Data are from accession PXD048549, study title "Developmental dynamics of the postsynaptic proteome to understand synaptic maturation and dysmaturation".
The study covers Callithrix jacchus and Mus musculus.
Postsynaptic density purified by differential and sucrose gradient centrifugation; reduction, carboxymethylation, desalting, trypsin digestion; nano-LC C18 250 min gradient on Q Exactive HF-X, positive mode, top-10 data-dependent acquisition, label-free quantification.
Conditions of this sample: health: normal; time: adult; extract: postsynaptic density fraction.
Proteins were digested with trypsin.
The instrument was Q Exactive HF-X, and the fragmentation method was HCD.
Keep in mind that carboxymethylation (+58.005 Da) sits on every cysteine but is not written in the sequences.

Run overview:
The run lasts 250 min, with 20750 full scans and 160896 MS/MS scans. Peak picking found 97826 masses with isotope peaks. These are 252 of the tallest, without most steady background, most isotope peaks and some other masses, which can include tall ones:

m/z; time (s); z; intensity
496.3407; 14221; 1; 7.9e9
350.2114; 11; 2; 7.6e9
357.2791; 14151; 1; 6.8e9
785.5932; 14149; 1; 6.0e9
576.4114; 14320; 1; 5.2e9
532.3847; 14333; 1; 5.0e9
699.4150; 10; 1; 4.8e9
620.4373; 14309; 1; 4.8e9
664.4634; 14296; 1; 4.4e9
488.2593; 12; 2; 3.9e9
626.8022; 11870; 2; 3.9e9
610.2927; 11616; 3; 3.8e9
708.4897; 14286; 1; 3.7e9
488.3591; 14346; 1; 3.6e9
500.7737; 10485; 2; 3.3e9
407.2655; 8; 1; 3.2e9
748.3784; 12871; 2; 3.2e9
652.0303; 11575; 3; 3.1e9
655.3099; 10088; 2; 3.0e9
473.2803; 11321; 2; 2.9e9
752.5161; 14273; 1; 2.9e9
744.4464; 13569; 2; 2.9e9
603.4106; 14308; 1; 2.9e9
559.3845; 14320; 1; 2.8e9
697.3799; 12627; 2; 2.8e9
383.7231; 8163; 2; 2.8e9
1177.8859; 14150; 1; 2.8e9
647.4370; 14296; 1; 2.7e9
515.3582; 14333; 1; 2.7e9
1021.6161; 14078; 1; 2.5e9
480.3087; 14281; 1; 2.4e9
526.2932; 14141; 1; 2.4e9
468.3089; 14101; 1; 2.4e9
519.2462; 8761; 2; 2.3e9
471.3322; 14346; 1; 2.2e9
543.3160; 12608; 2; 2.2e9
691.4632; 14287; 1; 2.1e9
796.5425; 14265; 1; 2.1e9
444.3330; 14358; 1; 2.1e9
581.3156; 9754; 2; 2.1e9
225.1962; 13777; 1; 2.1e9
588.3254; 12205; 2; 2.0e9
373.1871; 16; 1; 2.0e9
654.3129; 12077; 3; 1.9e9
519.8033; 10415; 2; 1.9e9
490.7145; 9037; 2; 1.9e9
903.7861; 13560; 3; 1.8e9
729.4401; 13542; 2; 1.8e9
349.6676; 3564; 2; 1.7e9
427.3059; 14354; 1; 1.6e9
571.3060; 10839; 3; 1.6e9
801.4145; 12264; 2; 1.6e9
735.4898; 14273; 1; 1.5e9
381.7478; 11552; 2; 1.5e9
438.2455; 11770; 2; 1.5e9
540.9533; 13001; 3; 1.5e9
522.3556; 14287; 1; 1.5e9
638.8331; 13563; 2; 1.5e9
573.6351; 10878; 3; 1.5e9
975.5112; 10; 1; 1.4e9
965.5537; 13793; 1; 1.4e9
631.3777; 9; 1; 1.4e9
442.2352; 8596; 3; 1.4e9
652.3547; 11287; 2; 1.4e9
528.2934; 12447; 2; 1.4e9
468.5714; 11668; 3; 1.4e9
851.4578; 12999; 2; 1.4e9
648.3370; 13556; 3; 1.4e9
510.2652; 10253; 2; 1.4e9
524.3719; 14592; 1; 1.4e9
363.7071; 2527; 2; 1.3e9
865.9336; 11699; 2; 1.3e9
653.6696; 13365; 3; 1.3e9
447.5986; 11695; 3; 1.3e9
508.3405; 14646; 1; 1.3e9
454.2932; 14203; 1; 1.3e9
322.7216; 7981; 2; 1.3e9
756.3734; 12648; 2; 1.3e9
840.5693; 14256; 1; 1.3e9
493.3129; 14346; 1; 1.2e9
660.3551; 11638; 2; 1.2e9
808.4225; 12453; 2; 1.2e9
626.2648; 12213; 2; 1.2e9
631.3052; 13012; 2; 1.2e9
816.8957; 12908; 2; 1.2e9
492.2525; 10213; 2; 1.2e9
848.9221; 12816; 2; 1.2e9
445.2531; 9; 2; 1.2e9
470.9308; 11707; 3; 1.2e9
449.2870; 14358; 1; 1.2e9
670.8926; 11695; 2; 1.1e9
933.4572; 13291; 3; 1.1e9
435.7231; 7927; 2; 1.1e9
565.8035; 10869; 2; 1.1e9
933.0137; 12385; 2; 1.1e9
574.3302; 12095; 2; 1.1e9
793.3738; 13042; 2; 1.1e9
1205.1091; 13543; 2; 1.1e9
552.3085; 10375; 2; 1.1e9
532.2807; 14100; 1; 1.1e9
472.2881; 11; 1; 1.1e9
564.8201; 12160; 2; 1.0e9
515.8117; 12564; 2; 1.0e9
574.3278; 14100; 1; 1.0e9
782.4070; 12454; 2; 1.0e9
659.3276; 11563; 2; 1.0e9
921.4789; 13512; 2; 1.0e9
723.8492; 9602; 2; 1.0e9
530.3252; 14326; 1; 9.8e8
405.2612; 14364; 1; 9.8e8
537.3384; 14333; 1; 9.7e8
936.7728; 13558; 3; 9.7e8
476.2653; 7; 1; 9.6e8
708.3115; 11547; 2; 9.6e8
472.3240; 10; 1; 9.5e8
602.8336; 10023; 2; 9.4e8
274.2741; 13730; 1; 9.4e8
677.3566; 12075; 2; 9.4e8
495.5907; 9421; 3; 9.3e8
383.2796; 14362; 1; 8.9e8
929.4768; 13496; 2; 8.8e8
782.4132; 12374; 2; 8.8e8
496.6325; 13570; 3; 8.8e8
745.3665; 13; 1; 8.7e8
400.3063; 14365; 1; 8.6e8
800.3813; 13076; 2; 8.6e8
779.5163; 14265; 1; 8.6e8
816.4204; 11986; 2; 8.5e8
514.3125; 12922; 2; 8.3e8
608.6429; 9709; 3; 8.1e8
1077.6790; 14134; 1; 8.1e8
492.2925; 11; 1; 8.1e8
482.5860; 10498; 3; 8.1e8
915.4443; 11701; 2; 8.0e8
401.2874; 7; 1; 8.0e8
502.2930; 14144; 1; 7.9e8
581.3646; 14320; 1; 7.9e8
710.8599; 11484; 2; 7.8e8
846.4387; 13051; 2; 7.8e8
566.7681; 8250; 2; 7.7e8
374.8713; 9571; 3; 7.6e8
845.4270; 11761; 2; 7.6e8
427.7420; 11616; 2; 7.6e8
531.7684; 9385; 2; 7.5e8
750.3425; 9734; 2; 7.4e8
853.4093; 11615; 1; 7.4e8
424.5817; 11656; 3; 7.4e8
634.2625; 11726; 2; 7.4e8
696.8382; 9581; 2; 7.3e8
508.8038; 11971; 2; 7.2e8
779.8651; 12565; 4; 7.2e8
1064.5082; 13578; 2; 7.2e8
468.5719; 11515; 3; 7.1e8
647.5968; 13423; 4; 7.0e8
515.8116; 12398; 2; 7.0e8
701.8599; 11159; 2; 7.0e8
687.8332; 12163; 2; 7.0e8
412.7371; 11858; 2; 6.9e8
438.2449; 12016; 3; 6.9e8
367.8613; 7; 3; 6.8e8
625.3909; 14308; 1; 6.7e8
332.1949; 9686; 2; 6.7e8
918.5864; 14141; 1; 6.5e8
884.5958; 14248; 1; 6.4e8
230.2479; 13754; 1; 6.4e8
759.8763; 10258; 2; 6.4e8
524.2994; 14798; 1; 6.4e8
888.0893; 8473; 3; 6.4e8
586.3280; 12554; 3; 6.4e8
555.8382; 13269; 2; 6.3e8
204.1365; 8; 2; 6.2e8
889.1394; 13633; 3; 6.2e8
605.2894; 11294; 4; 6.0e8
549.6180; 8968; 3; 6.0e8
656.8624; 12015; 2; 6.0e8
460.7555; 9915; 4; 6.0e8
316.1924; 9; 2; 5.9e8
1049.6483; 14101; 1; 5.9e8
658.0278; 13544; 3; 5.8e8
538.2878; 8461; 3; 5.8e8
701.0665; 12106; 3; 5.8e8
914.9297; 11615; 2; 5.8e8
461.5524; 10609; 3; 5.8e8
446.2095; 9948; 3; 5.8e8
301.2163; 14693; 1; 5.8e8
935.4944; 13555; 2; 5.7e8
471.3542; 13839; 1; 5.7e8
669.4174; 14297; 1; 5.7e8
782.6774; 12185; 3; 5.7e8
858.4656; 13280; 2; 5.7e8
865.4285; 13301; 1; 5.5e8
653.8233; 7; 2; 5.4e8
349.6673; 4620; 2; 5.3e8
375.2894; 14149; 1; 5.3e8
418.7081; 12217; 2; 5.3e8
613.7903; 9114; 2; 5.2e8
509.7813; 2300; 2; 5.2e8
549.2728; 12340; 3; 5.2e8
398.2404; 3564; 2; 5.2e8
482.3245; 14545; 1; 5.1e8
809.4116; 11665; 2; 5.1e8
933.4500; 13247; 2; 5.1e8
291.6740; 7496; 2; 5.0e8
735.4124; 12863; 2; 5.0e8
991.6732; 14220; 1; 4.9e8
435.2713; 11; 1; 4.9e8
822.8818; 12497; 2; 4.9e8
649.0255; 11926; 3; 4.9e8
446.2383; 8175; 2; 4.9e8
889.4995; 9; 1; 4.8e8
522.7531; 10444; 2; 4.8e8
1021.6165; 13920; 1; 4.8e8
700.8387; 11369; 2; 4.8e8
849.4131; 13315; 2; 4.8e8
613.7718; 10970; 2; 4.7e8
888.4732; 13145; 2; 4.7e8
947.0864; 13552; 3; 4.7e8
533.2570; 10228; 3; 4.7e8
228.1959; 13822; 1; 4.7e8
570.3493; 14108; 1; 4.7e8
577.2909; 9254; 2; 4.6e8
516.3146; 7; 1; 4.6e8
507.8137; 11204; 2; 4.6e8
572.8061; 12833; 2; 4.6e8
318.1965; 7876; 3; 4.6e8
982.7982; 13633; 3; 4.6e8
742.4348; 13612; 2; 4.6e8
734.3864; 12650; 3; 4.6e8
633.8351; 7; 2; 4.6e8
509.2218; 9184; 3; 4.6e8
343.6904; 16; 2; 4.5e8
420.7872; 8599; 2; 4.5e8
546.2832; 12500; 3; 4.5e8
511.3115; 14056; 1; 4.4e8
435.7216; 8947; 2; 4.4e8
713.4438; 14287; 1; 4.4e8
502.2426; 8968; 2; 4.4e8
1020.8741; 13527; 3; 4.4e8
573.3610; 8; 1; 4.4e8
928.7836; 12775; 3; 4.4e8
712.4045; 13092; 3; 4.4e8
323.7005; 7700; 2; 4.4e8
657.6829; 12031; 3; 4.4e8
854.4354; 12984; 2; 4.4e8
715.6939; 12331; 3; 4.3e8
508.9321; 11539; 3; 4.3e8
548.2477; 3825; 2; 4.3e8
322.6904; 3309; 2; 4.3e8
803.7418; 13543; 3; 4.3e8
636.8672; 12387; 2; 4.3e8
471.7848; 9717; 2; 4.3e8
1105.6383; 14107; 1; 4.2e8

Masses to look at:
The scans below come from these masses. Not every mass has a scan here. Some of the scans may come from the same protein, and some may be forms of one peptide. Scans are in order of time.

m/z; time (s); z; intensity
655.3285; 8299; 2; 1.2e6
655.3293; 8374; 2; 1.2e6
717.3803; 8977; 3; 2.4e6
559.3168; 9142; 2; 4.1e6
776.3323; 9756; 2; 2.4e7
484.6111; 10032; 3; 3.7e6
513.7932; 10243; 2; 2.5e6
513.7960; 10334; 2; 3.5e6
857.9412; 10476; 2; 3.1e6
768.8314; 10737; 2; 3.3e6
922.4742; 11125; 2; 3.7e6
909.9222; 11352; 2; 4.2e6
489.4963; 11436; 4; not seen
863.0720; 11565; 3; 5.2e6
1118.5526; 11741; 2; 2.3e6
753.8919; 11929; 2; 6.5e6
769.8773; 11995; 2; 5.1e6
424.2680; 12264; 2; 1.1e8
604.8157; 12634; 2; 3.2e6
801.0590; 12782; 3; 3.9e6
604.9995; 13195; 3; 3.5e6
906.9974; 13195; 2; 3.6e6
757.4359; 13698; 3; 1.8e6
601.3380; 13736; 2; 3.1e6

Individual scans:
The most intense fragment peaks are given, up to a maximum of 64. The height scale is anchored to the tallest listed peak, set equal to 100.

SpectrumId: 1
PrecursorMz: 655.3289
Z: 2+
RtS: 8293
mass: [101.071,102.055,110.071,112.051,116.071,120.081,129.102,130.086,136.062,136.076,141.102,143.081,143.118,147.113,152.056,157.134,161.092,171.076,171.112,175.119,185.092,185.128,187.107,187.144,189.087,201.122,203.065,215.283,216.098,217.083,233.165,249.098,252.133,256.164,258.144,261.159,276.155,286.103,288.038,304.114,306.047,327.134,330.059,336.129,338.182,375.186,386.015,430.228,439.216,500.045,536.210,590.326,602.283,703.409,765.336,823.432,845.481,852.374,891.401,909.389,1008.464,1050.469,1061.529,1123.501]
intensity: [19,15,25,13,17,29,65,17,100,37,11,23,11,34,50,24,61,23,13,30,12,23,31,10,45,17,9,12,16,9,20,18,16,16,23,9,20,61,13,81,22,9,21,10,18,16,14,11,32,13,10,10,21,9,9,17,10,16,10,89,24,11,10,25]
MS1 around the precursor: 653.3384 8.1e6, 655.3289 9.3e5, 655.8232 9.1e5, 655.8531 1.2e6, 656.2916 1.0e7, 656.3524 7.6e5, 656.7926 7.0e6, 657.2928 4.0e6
Peptide candidates:
1. [-17.0265]-QHSEAALSSQLR | 90%
Source protein: Myosin phosphatase Rho interacting protein (MPRIP, A0A5F4VTR4)
Peak labels:
101.07	imm(Q)
102.06	imm(E)
110.07	imm(H)
175.12	y1
249.10	b2
336.13	b3
536.21	b5
590.33	y5
703.41	y6
845.48	y8
Likely co-fragmented peptide: TSDVGSYYYEK (2+, m/z 656.29): y1 147.11, b2 189.09, y2 276.16, b3 304.11, y3 439.22, y4 602.28, y6 852.37, y8 1008.46, y9 1123.50

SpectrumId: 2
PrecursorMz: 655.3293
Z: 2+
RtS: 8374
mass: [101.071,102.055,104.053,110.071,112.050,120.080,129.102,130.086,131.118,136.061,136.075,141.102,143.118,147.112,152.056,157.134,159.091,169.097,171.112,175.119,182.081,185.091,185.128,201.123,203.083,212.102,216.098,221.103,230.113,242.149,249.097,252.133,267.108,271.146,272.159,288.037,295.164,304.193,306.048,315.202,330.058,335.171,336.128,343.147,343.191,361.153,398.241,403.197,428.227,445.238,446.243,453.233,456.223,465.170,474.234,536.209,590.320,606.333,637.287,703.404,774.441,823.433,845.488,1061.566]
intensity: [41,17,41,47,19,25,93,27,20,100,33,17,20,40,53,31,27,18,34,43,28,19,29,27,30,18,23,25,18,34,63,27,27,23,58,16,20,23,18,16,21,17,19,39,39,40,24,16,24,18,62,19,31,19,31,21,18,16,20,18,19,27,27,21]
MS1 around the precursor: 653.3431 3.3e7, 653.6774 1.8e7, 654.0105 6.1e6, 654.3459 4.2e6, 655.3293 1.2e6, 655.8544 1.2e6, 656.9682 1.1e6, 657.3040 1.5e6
The same precursor as scan 1. Shared peaks include that scan's b2, b3, b5, y1, y5, y6 and y8.
Peptide candidates:
1. [-17.0265]-QHSEAALSSQLR | 99%
Source protein: Myosin phosphatase Rho interacting protein (MPRIP, A0A5F4VTR4)
Peak labels:
101.07	imm(Q)
102.06	imm(E)
110.07	imm(H)
175.12	y1
221.10	a2
249.10	b2
336.13	b3
465.17	b4
536.21	b5
590.32	y5
703.40	y6
774.44	y7
845.49	y8
1061.57	y10

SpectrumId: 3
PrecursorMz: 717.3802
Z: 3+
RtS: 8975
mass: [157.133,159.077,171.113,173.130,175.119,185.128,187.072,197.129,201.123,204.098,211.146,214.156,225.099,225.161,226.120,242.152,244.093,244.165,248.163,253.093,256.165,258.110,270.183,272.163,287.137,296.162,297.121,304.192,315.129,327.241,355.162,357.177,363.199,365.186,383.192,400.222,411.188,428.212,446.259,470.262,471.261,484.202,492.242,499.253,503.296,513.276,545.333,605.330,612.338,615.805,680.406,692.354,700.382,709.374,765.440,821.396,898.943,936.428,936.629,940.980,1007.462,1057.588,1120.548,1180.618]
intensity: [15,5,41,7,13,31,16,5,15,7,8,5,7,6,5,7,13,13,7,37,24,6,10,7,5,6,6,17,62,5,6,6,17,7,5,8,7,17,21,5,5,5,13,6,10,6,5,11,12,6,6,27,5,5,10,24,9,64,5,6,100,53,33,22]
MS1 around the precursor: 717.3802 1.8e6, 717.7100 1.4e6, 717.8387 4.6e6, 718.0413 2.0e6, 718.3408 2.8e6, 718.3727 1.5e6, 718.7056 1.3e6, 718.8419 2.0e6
Peptide candidates:
1. VAVTSSSSSSSIPSAEKVPTTK | 90%
Source protein: Myosin phosphatase Rho interacting protein (MPRIP, A0A5F4VTR4)
Peak labels:
171.11	b2
248.16	y2
270.18	b3
446.26	y4
545.33	y5
940.98	y19++
1057.59	y10
Likely co-fragmented peptide: ADQLADESLESTR (2+, m/z 717.84): y1 175.12, b2 187.07, b3 315.13, y3 363.20, y4 492.24, b5 499.25, y5 605.33, y8 936.43, y9 1007.46, y10 1120.55

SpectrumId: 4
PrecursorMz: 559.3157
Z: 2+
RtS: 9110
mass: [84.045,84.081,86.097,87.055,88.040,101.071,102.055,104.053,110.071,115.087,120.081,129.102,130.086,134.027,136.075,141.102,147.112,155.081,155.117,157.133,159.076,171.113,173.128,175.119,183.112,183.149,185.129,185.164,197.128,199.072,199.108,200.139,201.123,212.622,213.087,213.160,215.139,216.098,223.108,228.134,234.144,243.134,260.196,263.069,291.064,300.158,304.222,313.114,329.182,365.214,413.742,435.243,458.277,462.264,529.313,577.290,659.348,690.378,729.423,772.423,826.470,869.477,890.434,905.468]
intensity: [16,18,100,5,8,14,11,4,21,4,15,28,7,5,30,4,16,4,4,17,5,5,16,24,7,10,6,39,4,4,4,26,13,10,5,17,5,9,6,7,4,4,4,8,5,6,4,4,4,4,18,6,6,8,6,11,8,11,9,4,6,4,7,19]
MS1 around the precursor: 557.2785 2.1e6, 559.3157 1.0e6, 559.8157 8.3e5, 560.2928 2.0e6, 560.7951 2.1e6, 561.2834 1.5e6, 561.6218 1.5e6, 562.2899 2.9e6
Peptide candidates:
1. VLSQLDTSVR | 99%
Source protein: Myosin phosphatase Rho interacting protein (MPRIP, A0A5F4VTR4)
Peak labels:
84.05	imm(Q-NH3)
86.10	imm(L/I)
88.04	imm(D)
101.07	imm(Q)
175.12	y1
185.16	a2
213.16	b2
329.18	int(LSQ)
462.26	y4
577.29	y5
690.38	y6
905.47	y8

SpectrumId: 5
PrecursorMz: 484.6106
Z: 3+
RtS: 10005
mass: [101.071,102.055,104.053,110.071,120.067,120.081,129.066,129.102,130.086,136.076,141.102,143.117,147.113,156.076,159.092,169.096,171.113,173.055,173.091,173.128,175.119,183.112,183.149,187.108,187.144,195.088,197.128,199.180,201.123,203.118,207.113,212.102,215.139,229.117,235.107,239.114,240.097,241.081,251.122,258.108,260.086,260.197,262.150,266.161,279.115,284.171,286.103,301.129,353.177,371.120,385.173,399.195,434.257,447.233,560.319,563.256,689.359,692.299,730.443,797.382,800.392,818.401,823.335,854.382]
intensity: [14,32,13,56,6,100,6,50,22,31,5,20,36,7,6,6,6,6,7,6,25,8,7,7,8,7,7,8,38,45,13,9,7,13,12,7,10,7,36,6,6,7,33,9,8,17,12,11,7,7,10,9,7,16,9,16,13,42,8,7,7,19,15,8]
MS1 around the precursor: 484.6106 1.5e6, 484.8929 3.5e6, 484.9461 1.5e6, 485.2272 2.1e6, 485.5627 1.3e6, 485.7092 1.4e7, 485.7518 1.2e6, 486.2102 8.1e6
Peptide candidates:
1. QELITHQIQTLK | 90%
Source protein: Myosin phosphatase Rho interacting protein (MPRIP, A0A5F4VTR4)
Peak labels:
101.07	a1
102.06	imm(E)
110.07	imm(H)
129.10	y1-H2O
130.09	y1-NH3
147.11	y1
240.10	b2-H2O
241.08	b2-NH3
258.11	b2
260.20	y2
353.18	b3-H2O
434.26	y7++
730.44	y6

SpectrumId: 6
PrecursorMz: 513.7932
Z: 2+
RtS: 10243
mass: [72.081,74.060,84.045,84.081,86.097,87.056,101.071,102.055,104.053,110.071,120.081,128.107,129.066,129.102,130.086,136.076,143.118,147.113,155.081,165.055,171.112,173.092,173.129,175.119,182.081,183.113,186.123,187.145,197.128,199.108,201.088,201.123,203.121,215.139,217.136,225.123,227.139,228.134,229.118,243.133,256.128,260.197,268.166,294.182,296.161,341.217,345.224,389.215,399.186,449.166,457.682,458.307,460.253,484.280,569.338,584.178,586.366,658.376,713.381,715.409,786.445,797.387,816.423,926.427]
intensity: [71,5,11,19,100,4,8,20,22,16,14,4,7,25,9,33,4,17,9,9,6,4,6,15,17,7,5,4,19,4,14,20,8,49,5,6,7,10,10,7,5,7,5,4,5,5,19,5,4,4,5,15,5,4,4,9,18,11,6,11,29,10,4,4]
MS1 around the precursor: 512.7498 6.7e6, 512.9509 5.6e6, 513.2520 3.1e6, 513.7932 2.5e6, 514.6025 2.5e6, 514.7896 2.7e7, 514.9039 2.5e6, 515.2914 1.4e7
Peptide candidates:
1. TPGLPVSDLK | 99%
Source protein: Myosin phosphatase Rho interacting protein (MPRIP, A0A5F4VTR4)
Peak labels:
72.08	imm(V)
74.06	a1
84.08	imm(K-NH3)
86.10	imm(L/I)
129.10	y1-H2O
130.09	y1-NH3
147.11	y1
171.11	a2
199.11	b2
228.13	a3
256.13	b3
260.20	y2
268.17	int(PGL)
399.19	int(PVSD)
658.38	y6
Likely co-fragmented peptide: EIAEQLGLR (2+, m/z 514.79): y1 175.12, b2 243.13, y3 345.22, y4 458.31, y5 586.37, y6 715.41, y7 786.45

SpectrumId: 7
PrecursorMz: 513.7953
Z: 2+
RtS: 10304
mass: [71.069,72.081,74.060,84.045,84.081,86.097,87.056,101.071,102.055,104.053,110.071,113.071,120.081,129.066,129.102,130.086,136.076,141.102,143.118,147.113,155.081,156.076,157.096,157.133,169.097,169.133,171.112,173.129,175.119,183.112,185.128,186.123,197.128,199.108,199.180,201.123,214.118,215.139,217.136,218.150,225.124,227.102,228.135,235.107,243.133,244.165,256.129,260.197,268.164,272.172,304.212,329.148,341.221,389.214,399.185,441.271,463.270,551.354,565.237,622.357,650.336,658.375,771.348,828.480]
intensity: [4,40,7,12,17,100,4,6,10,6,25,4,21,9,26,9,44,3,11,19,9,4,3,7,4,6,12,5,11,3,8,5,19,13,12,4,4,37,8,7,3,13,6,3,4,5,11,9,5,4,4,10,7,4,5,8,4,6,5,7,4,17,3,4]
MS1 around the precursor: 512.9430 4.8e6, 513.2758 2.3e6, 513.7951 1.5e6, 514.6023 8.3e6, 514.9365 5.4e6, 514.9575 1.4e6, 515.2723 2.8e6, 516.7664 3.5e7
The same precursor as scan 6. Recurring here: scan 6's b2, b3, y1, y2 and y6.
Peptide candidates:
1. TPGLPVSDLK | 99%
Source protein: Myosin phosphatase Rho interacting protein (MPRIP, A0A5F4VTR4)
Peak labels:
72.08	imm(V)
74.06	a1
84.08	imm(K-NH3)
86.10	imm(L/I)
129.10	y1-H2O
130.09	y1-NH3
147.11	y1
171.11	a2
199.11	b2
228.14	a3
256.13	b3
260.20	y2
268.16	int(PGL)
399.19	int(PVSD)
463.27	y9++
658.38	y6
828.48	y8

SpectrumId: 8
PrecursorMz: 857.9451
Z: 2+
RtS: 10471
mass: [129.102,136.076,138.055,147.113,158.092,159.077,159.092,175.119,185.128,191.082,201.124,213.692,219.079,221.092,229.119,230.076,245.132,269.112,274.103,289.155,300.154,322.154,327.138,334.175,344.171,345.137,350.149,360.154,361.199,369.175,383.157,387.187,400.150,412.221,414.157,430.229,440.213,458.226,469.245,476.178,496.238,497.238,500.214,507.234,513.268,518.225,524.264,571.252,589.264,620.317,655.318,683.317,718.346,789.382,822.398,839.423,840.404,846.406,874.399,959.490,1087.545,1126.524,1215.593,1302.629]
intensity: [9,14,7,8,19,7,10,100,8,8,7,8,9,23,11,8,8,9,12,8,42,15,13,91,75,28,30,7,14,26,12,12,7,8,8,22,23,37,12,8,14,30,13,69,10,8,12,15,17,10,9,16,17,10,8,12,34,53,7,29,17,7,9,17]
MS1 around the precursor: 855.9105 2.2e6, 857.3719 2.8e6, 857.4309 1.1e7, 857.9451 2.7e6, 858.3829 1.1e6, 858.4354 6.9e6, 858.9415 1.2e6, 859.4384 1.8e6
Peptide candidates:
1. IADLSQQLGASEQAQR | 90%
Source protein: Myosin phosphatase Rho interacting protein (MPRIP, A0A5F4VTR4)
Peak labels:
158.09	y1-NH3
175.12	y1
185.13	b2
300.15	b3
345.14	int(SEQ)
387.19	int(ADLS)
718.35	y6
789.38	y7
846.41	y8
959.49	y9
1087.55	y10
1215.59	y11
1302.63	y12

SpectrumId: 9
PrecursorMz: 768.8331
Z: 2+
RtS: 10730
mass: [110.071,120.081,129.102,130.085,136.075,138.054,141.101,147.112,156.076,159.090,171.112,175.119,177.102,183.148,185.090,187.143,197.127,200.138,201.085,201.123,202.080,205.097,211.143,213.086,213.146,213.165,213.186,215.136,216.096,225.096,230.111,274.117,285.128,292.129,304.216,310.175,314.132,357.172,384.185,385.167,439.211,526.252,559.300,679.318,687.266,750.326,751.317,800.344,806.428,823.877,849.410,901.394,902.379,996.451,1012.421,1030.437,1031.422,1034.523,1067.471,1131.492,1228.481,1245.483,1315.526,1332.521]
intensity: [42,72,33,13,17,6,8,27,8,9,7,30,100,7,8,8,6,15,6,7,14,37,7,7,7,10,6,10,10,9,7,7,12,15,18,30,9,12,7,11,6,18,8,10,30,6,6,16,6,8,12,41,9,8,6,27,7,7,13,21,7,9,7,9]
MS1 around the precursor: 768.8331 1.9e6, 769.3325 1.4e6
Peptide candidates:
1. GFSNTETLCSEYK | 99%
Source protein: ubiquitinyl hydrolase 1 (USP12, A0A2R8PJ37)
Peak labels:
120.08	imm(F)
129.10	y1-H2O
130.09	y1-NH3
136.08	imm(Y)
147.11	y1
177.10	a2
187.14	int(TL-CO)
197.13	int(TL-H2O)
202.08	int(SN)
205.10	b2
215.14	int(TL)
216.10	int(NT)
274.12	b3-H2O
292.13	b3
310.18	y2
439.21	y3
526.25	y4
687.27	y5
800.34	y6
901.39	y7
1012.42	y8-H2O
1030.44	y8
1131.49	y9
1228.48	y10-NH3
1315.53	y11-NH3

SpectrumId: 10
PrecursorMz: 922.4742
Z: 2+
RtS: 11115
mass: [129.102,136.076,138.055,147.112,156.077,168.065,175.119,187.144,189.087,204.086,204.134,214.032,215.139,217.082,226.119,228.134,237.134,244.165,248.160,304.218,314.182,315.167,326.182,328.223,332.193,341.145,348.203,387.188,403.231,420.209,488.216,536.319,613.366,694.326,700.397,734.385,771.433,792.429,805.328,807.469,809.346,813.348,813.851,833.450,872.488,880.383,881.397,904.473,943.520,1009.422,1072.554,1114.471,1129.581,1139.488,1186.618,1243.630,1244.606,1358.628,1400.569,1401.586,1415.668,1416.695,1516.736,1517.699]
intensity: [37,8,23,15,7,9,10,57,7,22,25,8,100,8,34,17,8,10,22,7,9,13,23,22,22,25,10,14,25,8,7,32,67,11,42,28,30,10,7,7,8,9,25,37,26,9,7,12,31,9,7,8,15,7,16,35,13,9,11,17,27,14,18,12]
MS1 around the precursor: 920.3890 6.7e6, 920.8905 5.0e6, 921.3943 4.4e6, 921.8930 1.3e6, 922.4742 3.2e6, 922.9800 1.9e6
Peptide candidates:
1. TLLTGDGGGEATASPLAQGK | 99%
Source protein: Myosin phosphatase Rho interacting protein (MPRIP, A0A5F4VTR4)
Peak labels:
129.10	y1-H2O
147.11	y1
187.14	a2
204.13	y2
215.14	b2
314.18	y3-H2O
315.17	y3-NH3
328.22	b3
332.19	y3
387.19	int(LTGD)
403.23	y4
613.37	y6
700.40	y7
771.43	y8
872.49	y9
943.52	y10
1072.55	y11
1129.58	y12
1186.62	y13
1243.63	y14
1415.67	y16
1516.74	y17

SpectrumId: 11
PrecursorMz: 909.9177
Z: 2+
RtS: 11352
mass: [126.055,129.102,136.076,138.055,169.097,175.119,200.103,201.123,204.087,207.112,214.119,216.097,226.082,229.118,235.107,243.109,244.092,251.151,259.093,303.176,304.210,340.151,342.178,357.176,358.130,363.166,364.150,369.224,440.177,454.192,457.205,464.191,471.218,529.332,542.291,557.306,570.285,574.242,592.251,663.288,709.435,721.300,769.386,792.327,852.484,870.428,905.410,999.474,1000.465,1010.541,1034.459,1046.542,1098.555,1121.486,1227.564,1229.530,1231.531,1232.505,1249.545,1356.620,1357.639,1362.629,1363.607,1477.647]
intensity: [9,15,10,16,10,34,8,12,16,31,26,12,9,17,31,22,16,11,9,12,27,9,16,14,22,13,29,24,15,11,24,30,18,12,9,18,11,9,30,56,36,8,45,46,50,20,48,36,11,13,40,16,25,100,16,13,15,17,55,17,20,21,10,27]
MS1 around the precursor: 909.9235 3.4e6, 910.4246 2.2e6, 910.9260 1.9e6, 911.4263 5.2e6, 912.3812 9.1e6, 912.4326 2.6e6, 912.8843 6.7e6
Peptide candidates:
1. VNQDLQSELEAQCQR | 99%
Source protein: Myosin phosphatase Rho interacting protein (MPRIP, A0A5F4VTR4)
Peak labels:
175.12	y1
200.10	int(AQ)
201.12	int(DL-CO)
214.12	b2
216.10	int(QS)
229.12	int(DL)
243.11	int(NQ)
244.09	int(QD)
303.18	y2
342.18	b3
357.18	int(QDL)
440.18	b4-NH3
457.21	b4
464.19	y3
471.22	int(NQDL)
542.29	a5
570.29	b5
574.24	y4-H2O
592.25	y4
663.29	y5
792.33	y6
905.41	y7
1034.46	y8
1121.49	y9
1227.56	b11
1231.53	y10-H2O
1232.51	y10-NH3
1249.55	y10
1362.63	y11
1477.65	y12

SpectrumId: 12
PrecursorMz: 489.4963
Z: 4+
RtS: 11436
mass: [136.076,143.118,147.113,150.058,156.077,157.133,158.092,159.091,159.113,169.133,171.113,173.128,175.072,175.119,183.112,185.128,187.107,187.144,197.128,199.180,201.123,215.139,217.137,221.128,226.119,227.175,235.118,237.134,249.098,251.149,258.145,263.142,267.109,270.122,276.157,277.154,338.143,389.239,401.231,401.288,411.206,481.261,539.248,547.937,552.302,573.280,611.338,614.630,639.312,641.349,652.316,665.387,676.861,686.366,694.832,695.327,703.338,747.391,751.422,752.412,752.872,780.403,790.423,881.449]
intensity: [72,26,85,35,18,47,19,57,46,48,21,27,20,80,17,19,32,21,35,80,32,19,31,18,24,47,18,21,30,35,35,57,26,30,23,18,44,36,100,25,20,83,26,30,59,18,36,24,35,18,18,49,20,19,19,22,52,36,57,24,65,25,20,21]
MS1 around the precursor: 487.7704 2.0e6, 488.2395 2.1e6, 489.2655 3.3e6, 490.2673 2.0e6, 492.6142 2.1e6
Peptide candidates:
1. LAEHVQSLCDERDLLR | 99%
Source protein: Myosin phosphatase Rho interacting protein (MPRIP, A0A5F4VTR4)
Peak labels:
157.13	a2
158.09	y1-NH3
175.12	y1
185.13	b2
226.12	b4++
338.14	int(AEH)
401.23	y6++
401.29	y3
411.21	y13++++
539.25	y8++
547.94	y13+++
614.63	y15+++
639.31	y10++
694.83	y11-NH3++
695.33	y11-NH3++ isotope
703.34	y11++
752.87	y12++

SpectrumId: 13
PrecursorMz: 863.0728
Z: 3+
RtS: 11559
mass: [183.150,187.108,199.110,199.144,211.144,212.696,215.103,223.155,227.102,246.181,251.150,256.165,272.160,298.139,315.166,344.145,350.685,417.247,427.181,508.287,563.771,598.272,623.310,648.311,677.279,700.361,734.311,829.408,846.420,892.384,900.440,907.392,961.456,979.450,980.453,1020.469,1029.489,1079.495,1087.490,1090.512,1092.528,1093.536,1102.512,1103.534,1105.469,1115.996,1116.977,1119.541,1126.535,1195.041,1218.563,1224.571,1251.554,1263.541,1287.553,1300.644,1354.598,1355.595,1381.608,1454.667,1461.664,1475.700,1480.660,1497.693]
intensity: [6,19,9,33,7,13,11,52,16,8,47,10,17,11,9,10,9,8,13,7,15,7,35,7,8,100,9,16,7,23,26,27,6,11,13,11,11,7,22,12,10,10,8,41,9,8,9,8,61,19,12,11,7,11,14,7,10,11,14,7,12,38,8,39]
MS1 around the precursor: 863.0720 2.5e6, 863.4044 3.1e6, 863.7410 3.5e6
Peptide candidates:
1. VVGTGPPDTHEPLCPEAEPGELER | 99%
Source protein: Myosin phosphatase Rho interacting protein (MPRIP, A0A5F4VTR4)
Peak labels:
183.15	int(PL-CO)
199.14	b2
211.14	int(PL)
227.10	int(EP)
256.17	b3
298.14	int(PEA)
315.17	int(VGTG)
350.69	y6++
417.25	y3
427.18	int(PEAE)
563.77	y10++
700.36	y6
829.41	y7
900.44	y8
961.46	b10
1029.49	y9
1087.49	y19++
1090.51	b11
1116.00	y20++
1126.54	y10
1195.04	y22++
1287.55	y11
1300.64	b13
1461.66	b14
1480.66	y13-NH3
1497.69	y13

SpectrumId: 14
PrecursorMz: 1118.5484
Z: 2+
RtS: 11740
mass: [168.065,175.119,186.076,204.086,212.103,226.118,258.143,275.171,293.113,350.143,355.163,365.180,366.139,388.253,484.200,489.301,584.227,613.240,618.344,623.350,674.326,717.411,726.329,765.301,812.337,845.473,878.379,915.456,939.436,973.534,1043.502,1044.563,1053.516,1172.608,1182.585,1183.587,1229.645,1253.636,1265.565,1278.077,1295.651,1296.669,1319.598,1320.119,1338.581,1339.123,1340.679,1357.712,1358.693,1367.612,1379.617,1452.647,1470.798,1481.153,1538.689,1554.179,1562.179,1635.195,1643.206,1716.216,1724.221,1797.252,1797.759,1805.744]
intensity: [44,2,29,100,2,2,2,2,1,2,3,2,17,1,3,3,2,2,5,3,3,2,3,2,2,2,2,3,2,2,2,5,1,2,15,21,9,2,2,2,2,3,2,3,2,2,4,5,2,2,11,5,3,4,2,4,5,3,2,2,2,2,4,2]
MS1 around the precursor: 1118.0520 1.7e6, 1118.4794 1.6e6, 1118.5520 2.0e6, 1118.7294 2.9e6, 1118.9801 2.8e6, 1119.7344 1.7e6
Peptide candidates:
1. ASAYEDQLQGQAQQVETLQK with an M+1 precursor | 90%
Source protein: Myosin phosphatase Rho interacting protein (MPRIP, A0A5F4VTR4)
Peak labels:
212.10	b3-H2O
258.14	y2-NH3
275.17	y2
388.25	y3
489.30	y4
618.34	y5
717.41	y6
765.30	b7
845.47	y7
878.38	b8
973.53	y8
1044.56	y9
1172.61	y10
1229.65	y11
1340.68	y12-NH3
1357.71	y12
1470.80	y13

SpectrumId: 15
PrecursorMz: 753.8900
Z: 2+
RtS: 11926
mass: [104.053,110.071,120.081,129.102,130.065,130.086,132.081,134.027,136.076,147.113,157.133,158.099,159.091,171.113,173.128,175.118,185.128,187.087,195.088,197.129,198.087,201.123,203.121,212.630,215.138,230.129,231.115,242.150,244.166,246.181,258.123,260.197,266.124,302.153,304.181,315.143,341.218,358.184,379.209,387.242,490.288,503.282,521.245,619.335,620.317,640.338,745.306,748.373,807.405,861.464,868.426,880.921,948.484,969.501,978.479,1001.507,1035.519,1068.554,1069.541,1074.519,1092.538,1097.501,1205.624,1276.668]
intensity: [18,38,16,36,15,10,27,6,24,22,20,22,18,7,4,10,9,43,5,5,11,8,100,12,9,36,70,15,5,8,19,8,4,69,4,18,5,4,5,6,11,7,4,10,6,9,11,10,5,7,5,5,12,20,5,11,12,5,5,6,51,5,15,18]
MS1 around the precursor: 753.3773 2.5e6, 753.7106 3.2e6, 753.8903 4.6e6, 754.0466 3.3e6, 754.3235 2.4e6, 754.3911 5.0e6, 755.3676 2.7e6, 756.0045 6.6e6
Peptide candidates:
1. MVALGSSLEETEIK | 99%
Source protein: Myosin phosphatase Rho interacting protein (MPRIP, A0A5F4VTR4)
Peak labels:
104.05	imm(M)
129.10	y1-H2O
130.09	y1-NH3
147.11	y1
157.13	int(AL-CO)
171.11	int(VA)
173.13	int(SL-CO)
185.13	int(AL)
201.12	int(SL)
203.12	a2
231.12	b2
242.15	int(ALG)
260.20	y2
302.15	b3
341.22	int(VALG)
490.29	y4
619.34	y5
748.37	y6
861.46	y7
948.48	y8
1035.52	y9
1074.52	y10-H2O
1092.54	y10
1205.62	y11
1276.67	y12

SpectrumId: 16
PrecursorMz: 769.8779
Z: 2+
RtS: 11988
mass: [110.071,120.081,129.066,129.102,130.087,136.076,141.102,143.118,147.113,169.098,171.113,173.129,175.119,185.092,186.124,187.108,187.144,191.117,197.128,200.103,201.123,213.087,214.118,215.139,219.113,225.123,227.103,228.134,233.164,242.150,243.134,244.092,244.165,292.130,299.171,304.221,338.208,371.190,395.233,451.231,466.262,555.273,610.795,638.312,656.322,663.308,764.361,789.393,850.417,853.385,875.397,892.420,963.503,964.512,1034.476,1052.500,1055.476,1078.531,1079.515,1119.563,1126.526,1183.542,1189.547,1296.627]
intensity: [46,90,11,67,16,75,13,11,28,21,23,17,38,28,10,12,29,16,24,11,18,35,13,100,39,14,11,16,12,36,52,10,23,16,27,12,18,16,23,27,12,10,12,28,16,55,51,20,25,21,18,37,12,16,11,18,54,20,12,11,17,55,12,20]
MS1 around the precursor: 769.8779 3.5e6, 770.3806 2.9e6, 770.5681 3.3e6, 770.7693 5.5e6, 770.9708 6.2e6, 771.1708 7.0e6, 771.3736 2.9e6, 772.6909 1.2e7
Peptide candidates:
1. EILGAYQTPDFER | 99%
Source protein: Myosin phosphatase Rho interacting protein (MPRIP, A0A5F4VTR4)
Peak labels:
120.08	imm(F)
129.07	int(GA)
136.08	imm(Y)
143.12	int(LG-CO)
171.11	int(LG)
175.12	y1
185.09	int(PD-CO)
213.09	int(PD)
215.14	a2
225.12	b2-H2O
242.15	int(LGA)
243.13	b2
292.13	int(YQ)
338.21	b3-H2O
395.23	b4-H2O
451.23	y3
466.26	b5-H2O
663.31	y5
764.36	y6
875.40	y7-NH3
892.42	y7
1055.48	y8
1126.53	y9
1183.54	y10
1296.63	y11

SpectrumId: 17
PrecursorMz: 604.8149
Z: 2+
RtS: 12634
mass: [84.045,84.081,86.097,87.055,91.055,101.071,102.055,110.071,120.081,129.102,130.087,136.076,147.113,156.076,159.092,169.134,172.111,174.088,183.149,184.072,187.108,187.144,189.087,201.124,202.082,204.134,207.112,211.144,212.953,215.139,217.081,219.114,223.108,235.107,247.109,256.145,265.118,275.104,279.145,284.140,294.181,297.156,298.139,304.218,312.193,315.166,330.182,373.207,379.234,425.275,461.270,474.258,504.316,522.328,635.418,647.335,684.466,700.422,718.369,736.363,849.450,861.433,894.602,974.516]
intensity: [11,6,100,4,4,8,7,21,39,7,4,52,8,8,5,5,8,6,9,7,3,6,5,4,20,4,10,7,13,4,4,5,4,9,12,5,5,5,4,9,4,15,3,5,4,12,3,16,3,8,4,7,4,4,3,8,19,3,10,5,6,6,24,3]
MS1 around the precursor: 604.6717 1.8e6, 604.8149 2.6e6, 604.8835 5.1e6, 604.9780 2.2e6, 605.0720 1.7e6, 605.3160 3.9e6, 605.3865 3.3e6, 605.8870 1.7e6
Peptide candidates:
1. FSLCILTPEK | 99%
Source protein: Myosin phosphatase Rho interacting protein (MPRIP, A0A5F4VTR4)
Peak labels:
84.05	imm(E-H2O)
84.08	imm(K-NH3)
86.10	imm(L/I)
102.06	imm(E)
120.08	imm(F)
129.10	y1-H2O
130.09	y1-NH3
147.11	y1
207.11	a2
235.11	b2
294.18	int(LTP-H2O)
312.19	int(LTP)
330.18	b3-H2O
373.21	y3
425.28	int(ILTP)
474.26	y4
700.42	y6
861.43	y7
974.52	y8

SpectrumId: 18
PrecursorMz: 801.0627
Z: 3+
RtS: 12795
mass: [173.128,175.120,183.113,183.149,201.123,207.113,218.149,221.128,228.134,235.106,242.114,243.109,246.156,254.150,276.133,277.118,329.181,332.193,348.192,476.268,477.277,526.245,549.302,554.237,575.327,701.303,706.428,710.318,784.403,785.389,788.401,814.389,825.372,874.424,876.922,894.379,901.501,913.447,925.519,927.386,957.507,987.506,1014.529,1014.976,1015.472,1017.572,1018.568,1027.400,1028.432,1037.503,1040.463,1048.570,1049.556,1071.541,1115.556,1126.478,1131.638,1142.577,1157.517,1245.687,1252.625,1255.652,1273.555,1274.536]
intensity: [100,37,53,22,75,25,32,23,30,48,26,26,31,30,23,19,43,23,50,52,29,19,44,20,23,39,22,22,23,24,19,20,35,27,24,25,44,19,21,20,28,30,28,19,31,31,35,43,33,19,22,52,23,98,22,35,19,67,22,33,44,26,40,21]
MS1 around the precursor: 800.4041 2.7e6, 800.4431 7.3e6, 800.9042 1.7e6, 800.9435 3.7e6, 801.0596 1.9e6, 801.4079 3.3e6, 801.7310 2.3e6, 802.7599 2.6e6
Peptide candidates:
1. LSATFEGSEQVHQLEEQLEAR | 90%
Source protein: Myosin phosphatase Rho interacting protein (MPRIP, A0A5F4VTR4)
Peak labels:
173.13	a2
175.12	y1
183.11	b2-H2O
201.12	b2
246.16	y2
254.15	b3-H2O
874.42	y7
876.92	y15++
987.51	y8
1014.98	y17++
1015.47	y17++ isotope
1115.56	y9
1252.63	y10

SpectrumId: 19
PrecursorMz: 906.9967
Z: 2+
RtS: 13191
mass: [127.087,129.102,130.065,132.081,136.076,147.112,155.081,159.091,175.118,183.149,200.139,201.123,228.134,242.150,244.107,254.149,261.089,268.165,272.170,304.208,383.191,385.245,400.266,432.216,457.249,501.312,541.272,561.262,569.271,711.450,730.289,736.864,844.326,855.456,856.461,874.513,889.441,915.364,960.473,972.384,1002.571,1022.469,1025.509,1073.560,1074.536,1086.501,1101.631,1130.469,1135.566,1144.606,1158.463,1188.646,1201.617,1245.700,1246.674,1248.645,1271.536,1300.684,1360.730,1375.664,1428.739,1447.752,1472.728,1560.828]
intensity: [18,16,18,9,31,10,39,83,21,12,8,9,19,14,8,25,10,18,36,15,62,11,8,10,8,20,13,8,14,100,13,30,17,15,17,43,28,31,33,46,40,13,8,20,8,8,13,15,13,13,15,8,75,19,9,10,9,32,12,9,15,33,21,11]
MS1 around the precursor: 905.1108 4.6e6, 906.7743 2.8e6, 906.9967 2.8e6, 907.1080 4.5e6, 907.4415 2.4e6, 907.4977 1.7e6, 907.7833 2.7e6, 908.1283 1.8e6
Peptide candidates:
1. ASLLQVGALASQLEQER | 99%
Source protein: Myosin phosphatase Rho interacting protein (MPRIP, A0A5F4VTR4)
Peak labels:
175.12	y1
228.13	int(VGA)
242.15	int(GAL)
254.15	b3-H2O
385.25	b4
432.22	y3
561.26	y4
889.44	y7
960.47	y8
1073.56	y9
1144.61	y10
1201.62	y11
1300.68	y12
1428.74	y13

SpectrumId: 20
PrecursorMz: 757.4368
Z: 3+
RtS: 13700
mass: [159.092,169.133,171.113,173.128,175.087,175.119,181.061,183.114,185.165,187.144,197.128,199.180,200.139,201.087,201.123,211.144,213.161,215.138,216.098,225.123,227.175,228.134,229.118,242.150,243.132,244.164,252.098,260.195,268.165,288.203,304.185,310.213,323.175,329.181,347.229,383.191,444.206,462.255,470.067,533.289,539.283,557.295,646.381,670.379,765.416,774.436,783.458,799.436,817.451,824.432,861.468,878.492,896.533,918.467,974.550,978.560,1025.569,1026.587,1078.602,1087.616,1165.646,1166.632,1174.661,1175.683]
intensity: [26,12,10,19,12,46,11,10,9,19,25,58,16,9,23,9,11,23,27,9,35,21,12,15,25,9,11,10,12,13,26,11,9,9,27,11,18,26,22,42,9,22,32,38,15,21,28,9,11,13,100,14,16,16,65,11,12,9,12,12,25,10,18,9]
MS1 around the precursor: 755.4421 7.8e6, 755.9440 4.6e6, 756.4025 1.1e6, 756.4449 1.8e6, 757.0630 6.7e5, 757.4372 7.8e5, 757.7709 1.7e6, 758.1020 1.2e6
Peptide candidates:
1. LLSDQIILEASLISQIADSLK | 99%
Source protein: Myosin phosphatase Rho interacting protein (MPRIP, A0A5F4VTR4)
Peak labels:
173.13	int(LS-CO)
183.11	int(LS-H2O)
199.18	a2
201.09	int(EA)
201.12	int(LS)
215.14	int(LE-CO)
216.10	int(SQ)
225.12	int(LE-H2O)
227.18	b2
242.15	int(QI)
243.13	int(LE)
260.20	y2
329.18	int(ISQ)
347.23	y3
444.21	int(LSDQ)
462.26	y4
533.29	y5
539.28	b5-H2O
557.30	b5
646.38	y6
670.38	b6
774.44	y7
783.46	b7
861.47	y8
896.53	b8
974.55	y9
1025.57	b9
1078.60	b10-H2O
1087.62	y10
1165.65	b11-H2O
1166.63	b11-NH3
1174.66	y11

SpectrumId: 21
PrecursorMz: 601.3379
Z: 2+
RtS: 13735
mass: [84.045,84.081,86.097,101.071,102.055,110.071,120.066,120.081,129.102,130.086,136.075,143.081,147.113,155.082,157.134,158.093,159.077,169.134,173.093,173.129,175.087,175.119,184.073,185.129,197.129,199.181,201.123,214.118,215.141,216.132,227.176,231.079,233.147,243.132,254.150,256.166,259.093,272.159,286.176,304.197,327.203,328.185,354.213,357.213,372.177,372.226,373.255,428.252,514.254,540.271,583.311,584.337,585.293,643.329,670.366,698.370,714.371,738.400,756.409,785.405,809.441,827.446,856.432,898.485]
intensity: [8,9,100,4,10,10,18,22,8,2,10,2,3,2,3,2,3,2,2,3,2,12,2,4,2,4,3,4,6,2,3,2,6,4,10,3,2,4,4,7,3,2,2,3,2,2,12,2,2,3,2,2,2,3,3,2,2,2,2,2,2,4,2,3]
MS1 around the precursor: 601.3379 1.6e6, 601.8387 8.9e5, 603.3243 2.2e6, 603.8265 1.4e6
Peptide candidates:
1. ASLLEEIAAALT | 99%
Source protein: Myosin phosphatase Rho interacting protein (MPRIP, A0A5F4VTR4)
Peak labels:
84.05	imm(E-H2O)
86.10	imm(L/I)
102.06	y1-H2O
120.07	y1
143.08	int(AA)
157.13	int(IA-CO)
159.08	b2
173.13	int(SL-CO)
185.13	int(IA)
199.18	int(LL-CO)
201.12	int(SL)
214.12	int(AAA)
215.14	y2-H2O
227.18	int(LL)
233.15	y2
243.13	int(LE)
254.15	b3-H2O
256.17	int(IAA)
259.09	int(EE)
272.16	b3
286.18	y3-H2O
327.20	int(IAAA)
357.21	y4-H2O
372.18	int(LEE)
428.25	y5-H2O
643.33	b6
670.37	y7-H2O
738.40	b7-H2O
756.41	b7
809.44	b8-H2O
827.45	b8
898.49	b9

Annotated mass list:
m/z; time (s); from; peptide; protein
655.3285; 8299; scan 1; [-17.0265]-QHSEAALSSQLR; MPRIP
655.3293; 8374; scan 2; [-17.0265]-QHSEAALSSQLR; MPRIP
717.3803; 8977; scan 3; VAVTSSSSSSSIPSAEKVPTTK; MPRIP
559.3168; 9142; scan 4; VLSQLDTSVR; MPRIP
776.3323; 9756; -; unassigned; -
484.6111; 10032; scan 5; QELITHQIQTLK; MPRIP
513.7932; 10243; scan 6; TPGLPVSDLK; MPRIP
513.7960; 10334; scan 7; TPGLPVSDLK; MPRIP
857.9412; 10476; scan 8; IADLSQQLGASEQAQR; MPRIP
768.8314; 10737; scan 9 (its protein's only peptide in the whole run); GFSNTETLCSEYK; USP12 (rests on one peptide)
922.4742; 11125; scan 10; TLLTGDGGGEATASPLAQGK; MPRIP
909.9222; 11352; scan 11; VNQDLQSELEAQCQR; MPRIP
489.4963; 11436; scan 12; LAEHVQSLCDERDLLR; MPRIP
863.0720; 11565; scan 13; VVGTGPPDTHEPLCPEAEPGELER; MPRIP
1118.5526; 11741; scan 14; ASAYEDQLQGQAQQVETLQK with an M+1 precursor; MPRIP
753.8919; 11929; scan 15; MVALGSSLEETEIK; MPRIP
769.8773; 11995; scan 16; EILGAYQTPDFER; MPRIP
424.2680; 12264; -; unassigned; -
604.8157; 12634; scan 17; FSLCILTPEK; MPRIP
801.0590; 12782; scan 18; LSATFEGSEQVHQLEEQLEAR; MPRIP
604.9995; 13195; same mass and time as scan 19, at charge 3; ASLLQVGALASQLEQER; MPRIP
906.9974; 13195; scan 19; ASLLQVGALASQLEQER; MPRIP
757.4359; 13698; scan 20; LLSDQIILEASLISQIADSLK; MPRIP
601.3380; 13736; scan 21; ASLLEEIAAALT; MPRIP

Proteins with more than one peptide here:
- Scans 1, 2, 3, 4, 5, 6, 7, 8, 10, 11, 12, 13, 14, 15, 16, 17, 18, 19, 20 and 21: 18 peptides of Myosin phosphatase Rho interacting protein (MPRIP, A0A5F4VTR4). These scans cover residues 28-37, 86-107, 585-608, 644-653, 763-789, 849-860, 904-919, 954-973, 976-996, 1003-1018, 1102-1115, 1342-1358, 1471-1491, 1617-1629, 1697-1708, 1880-1889 and 2173-2192 of its 2333 residues.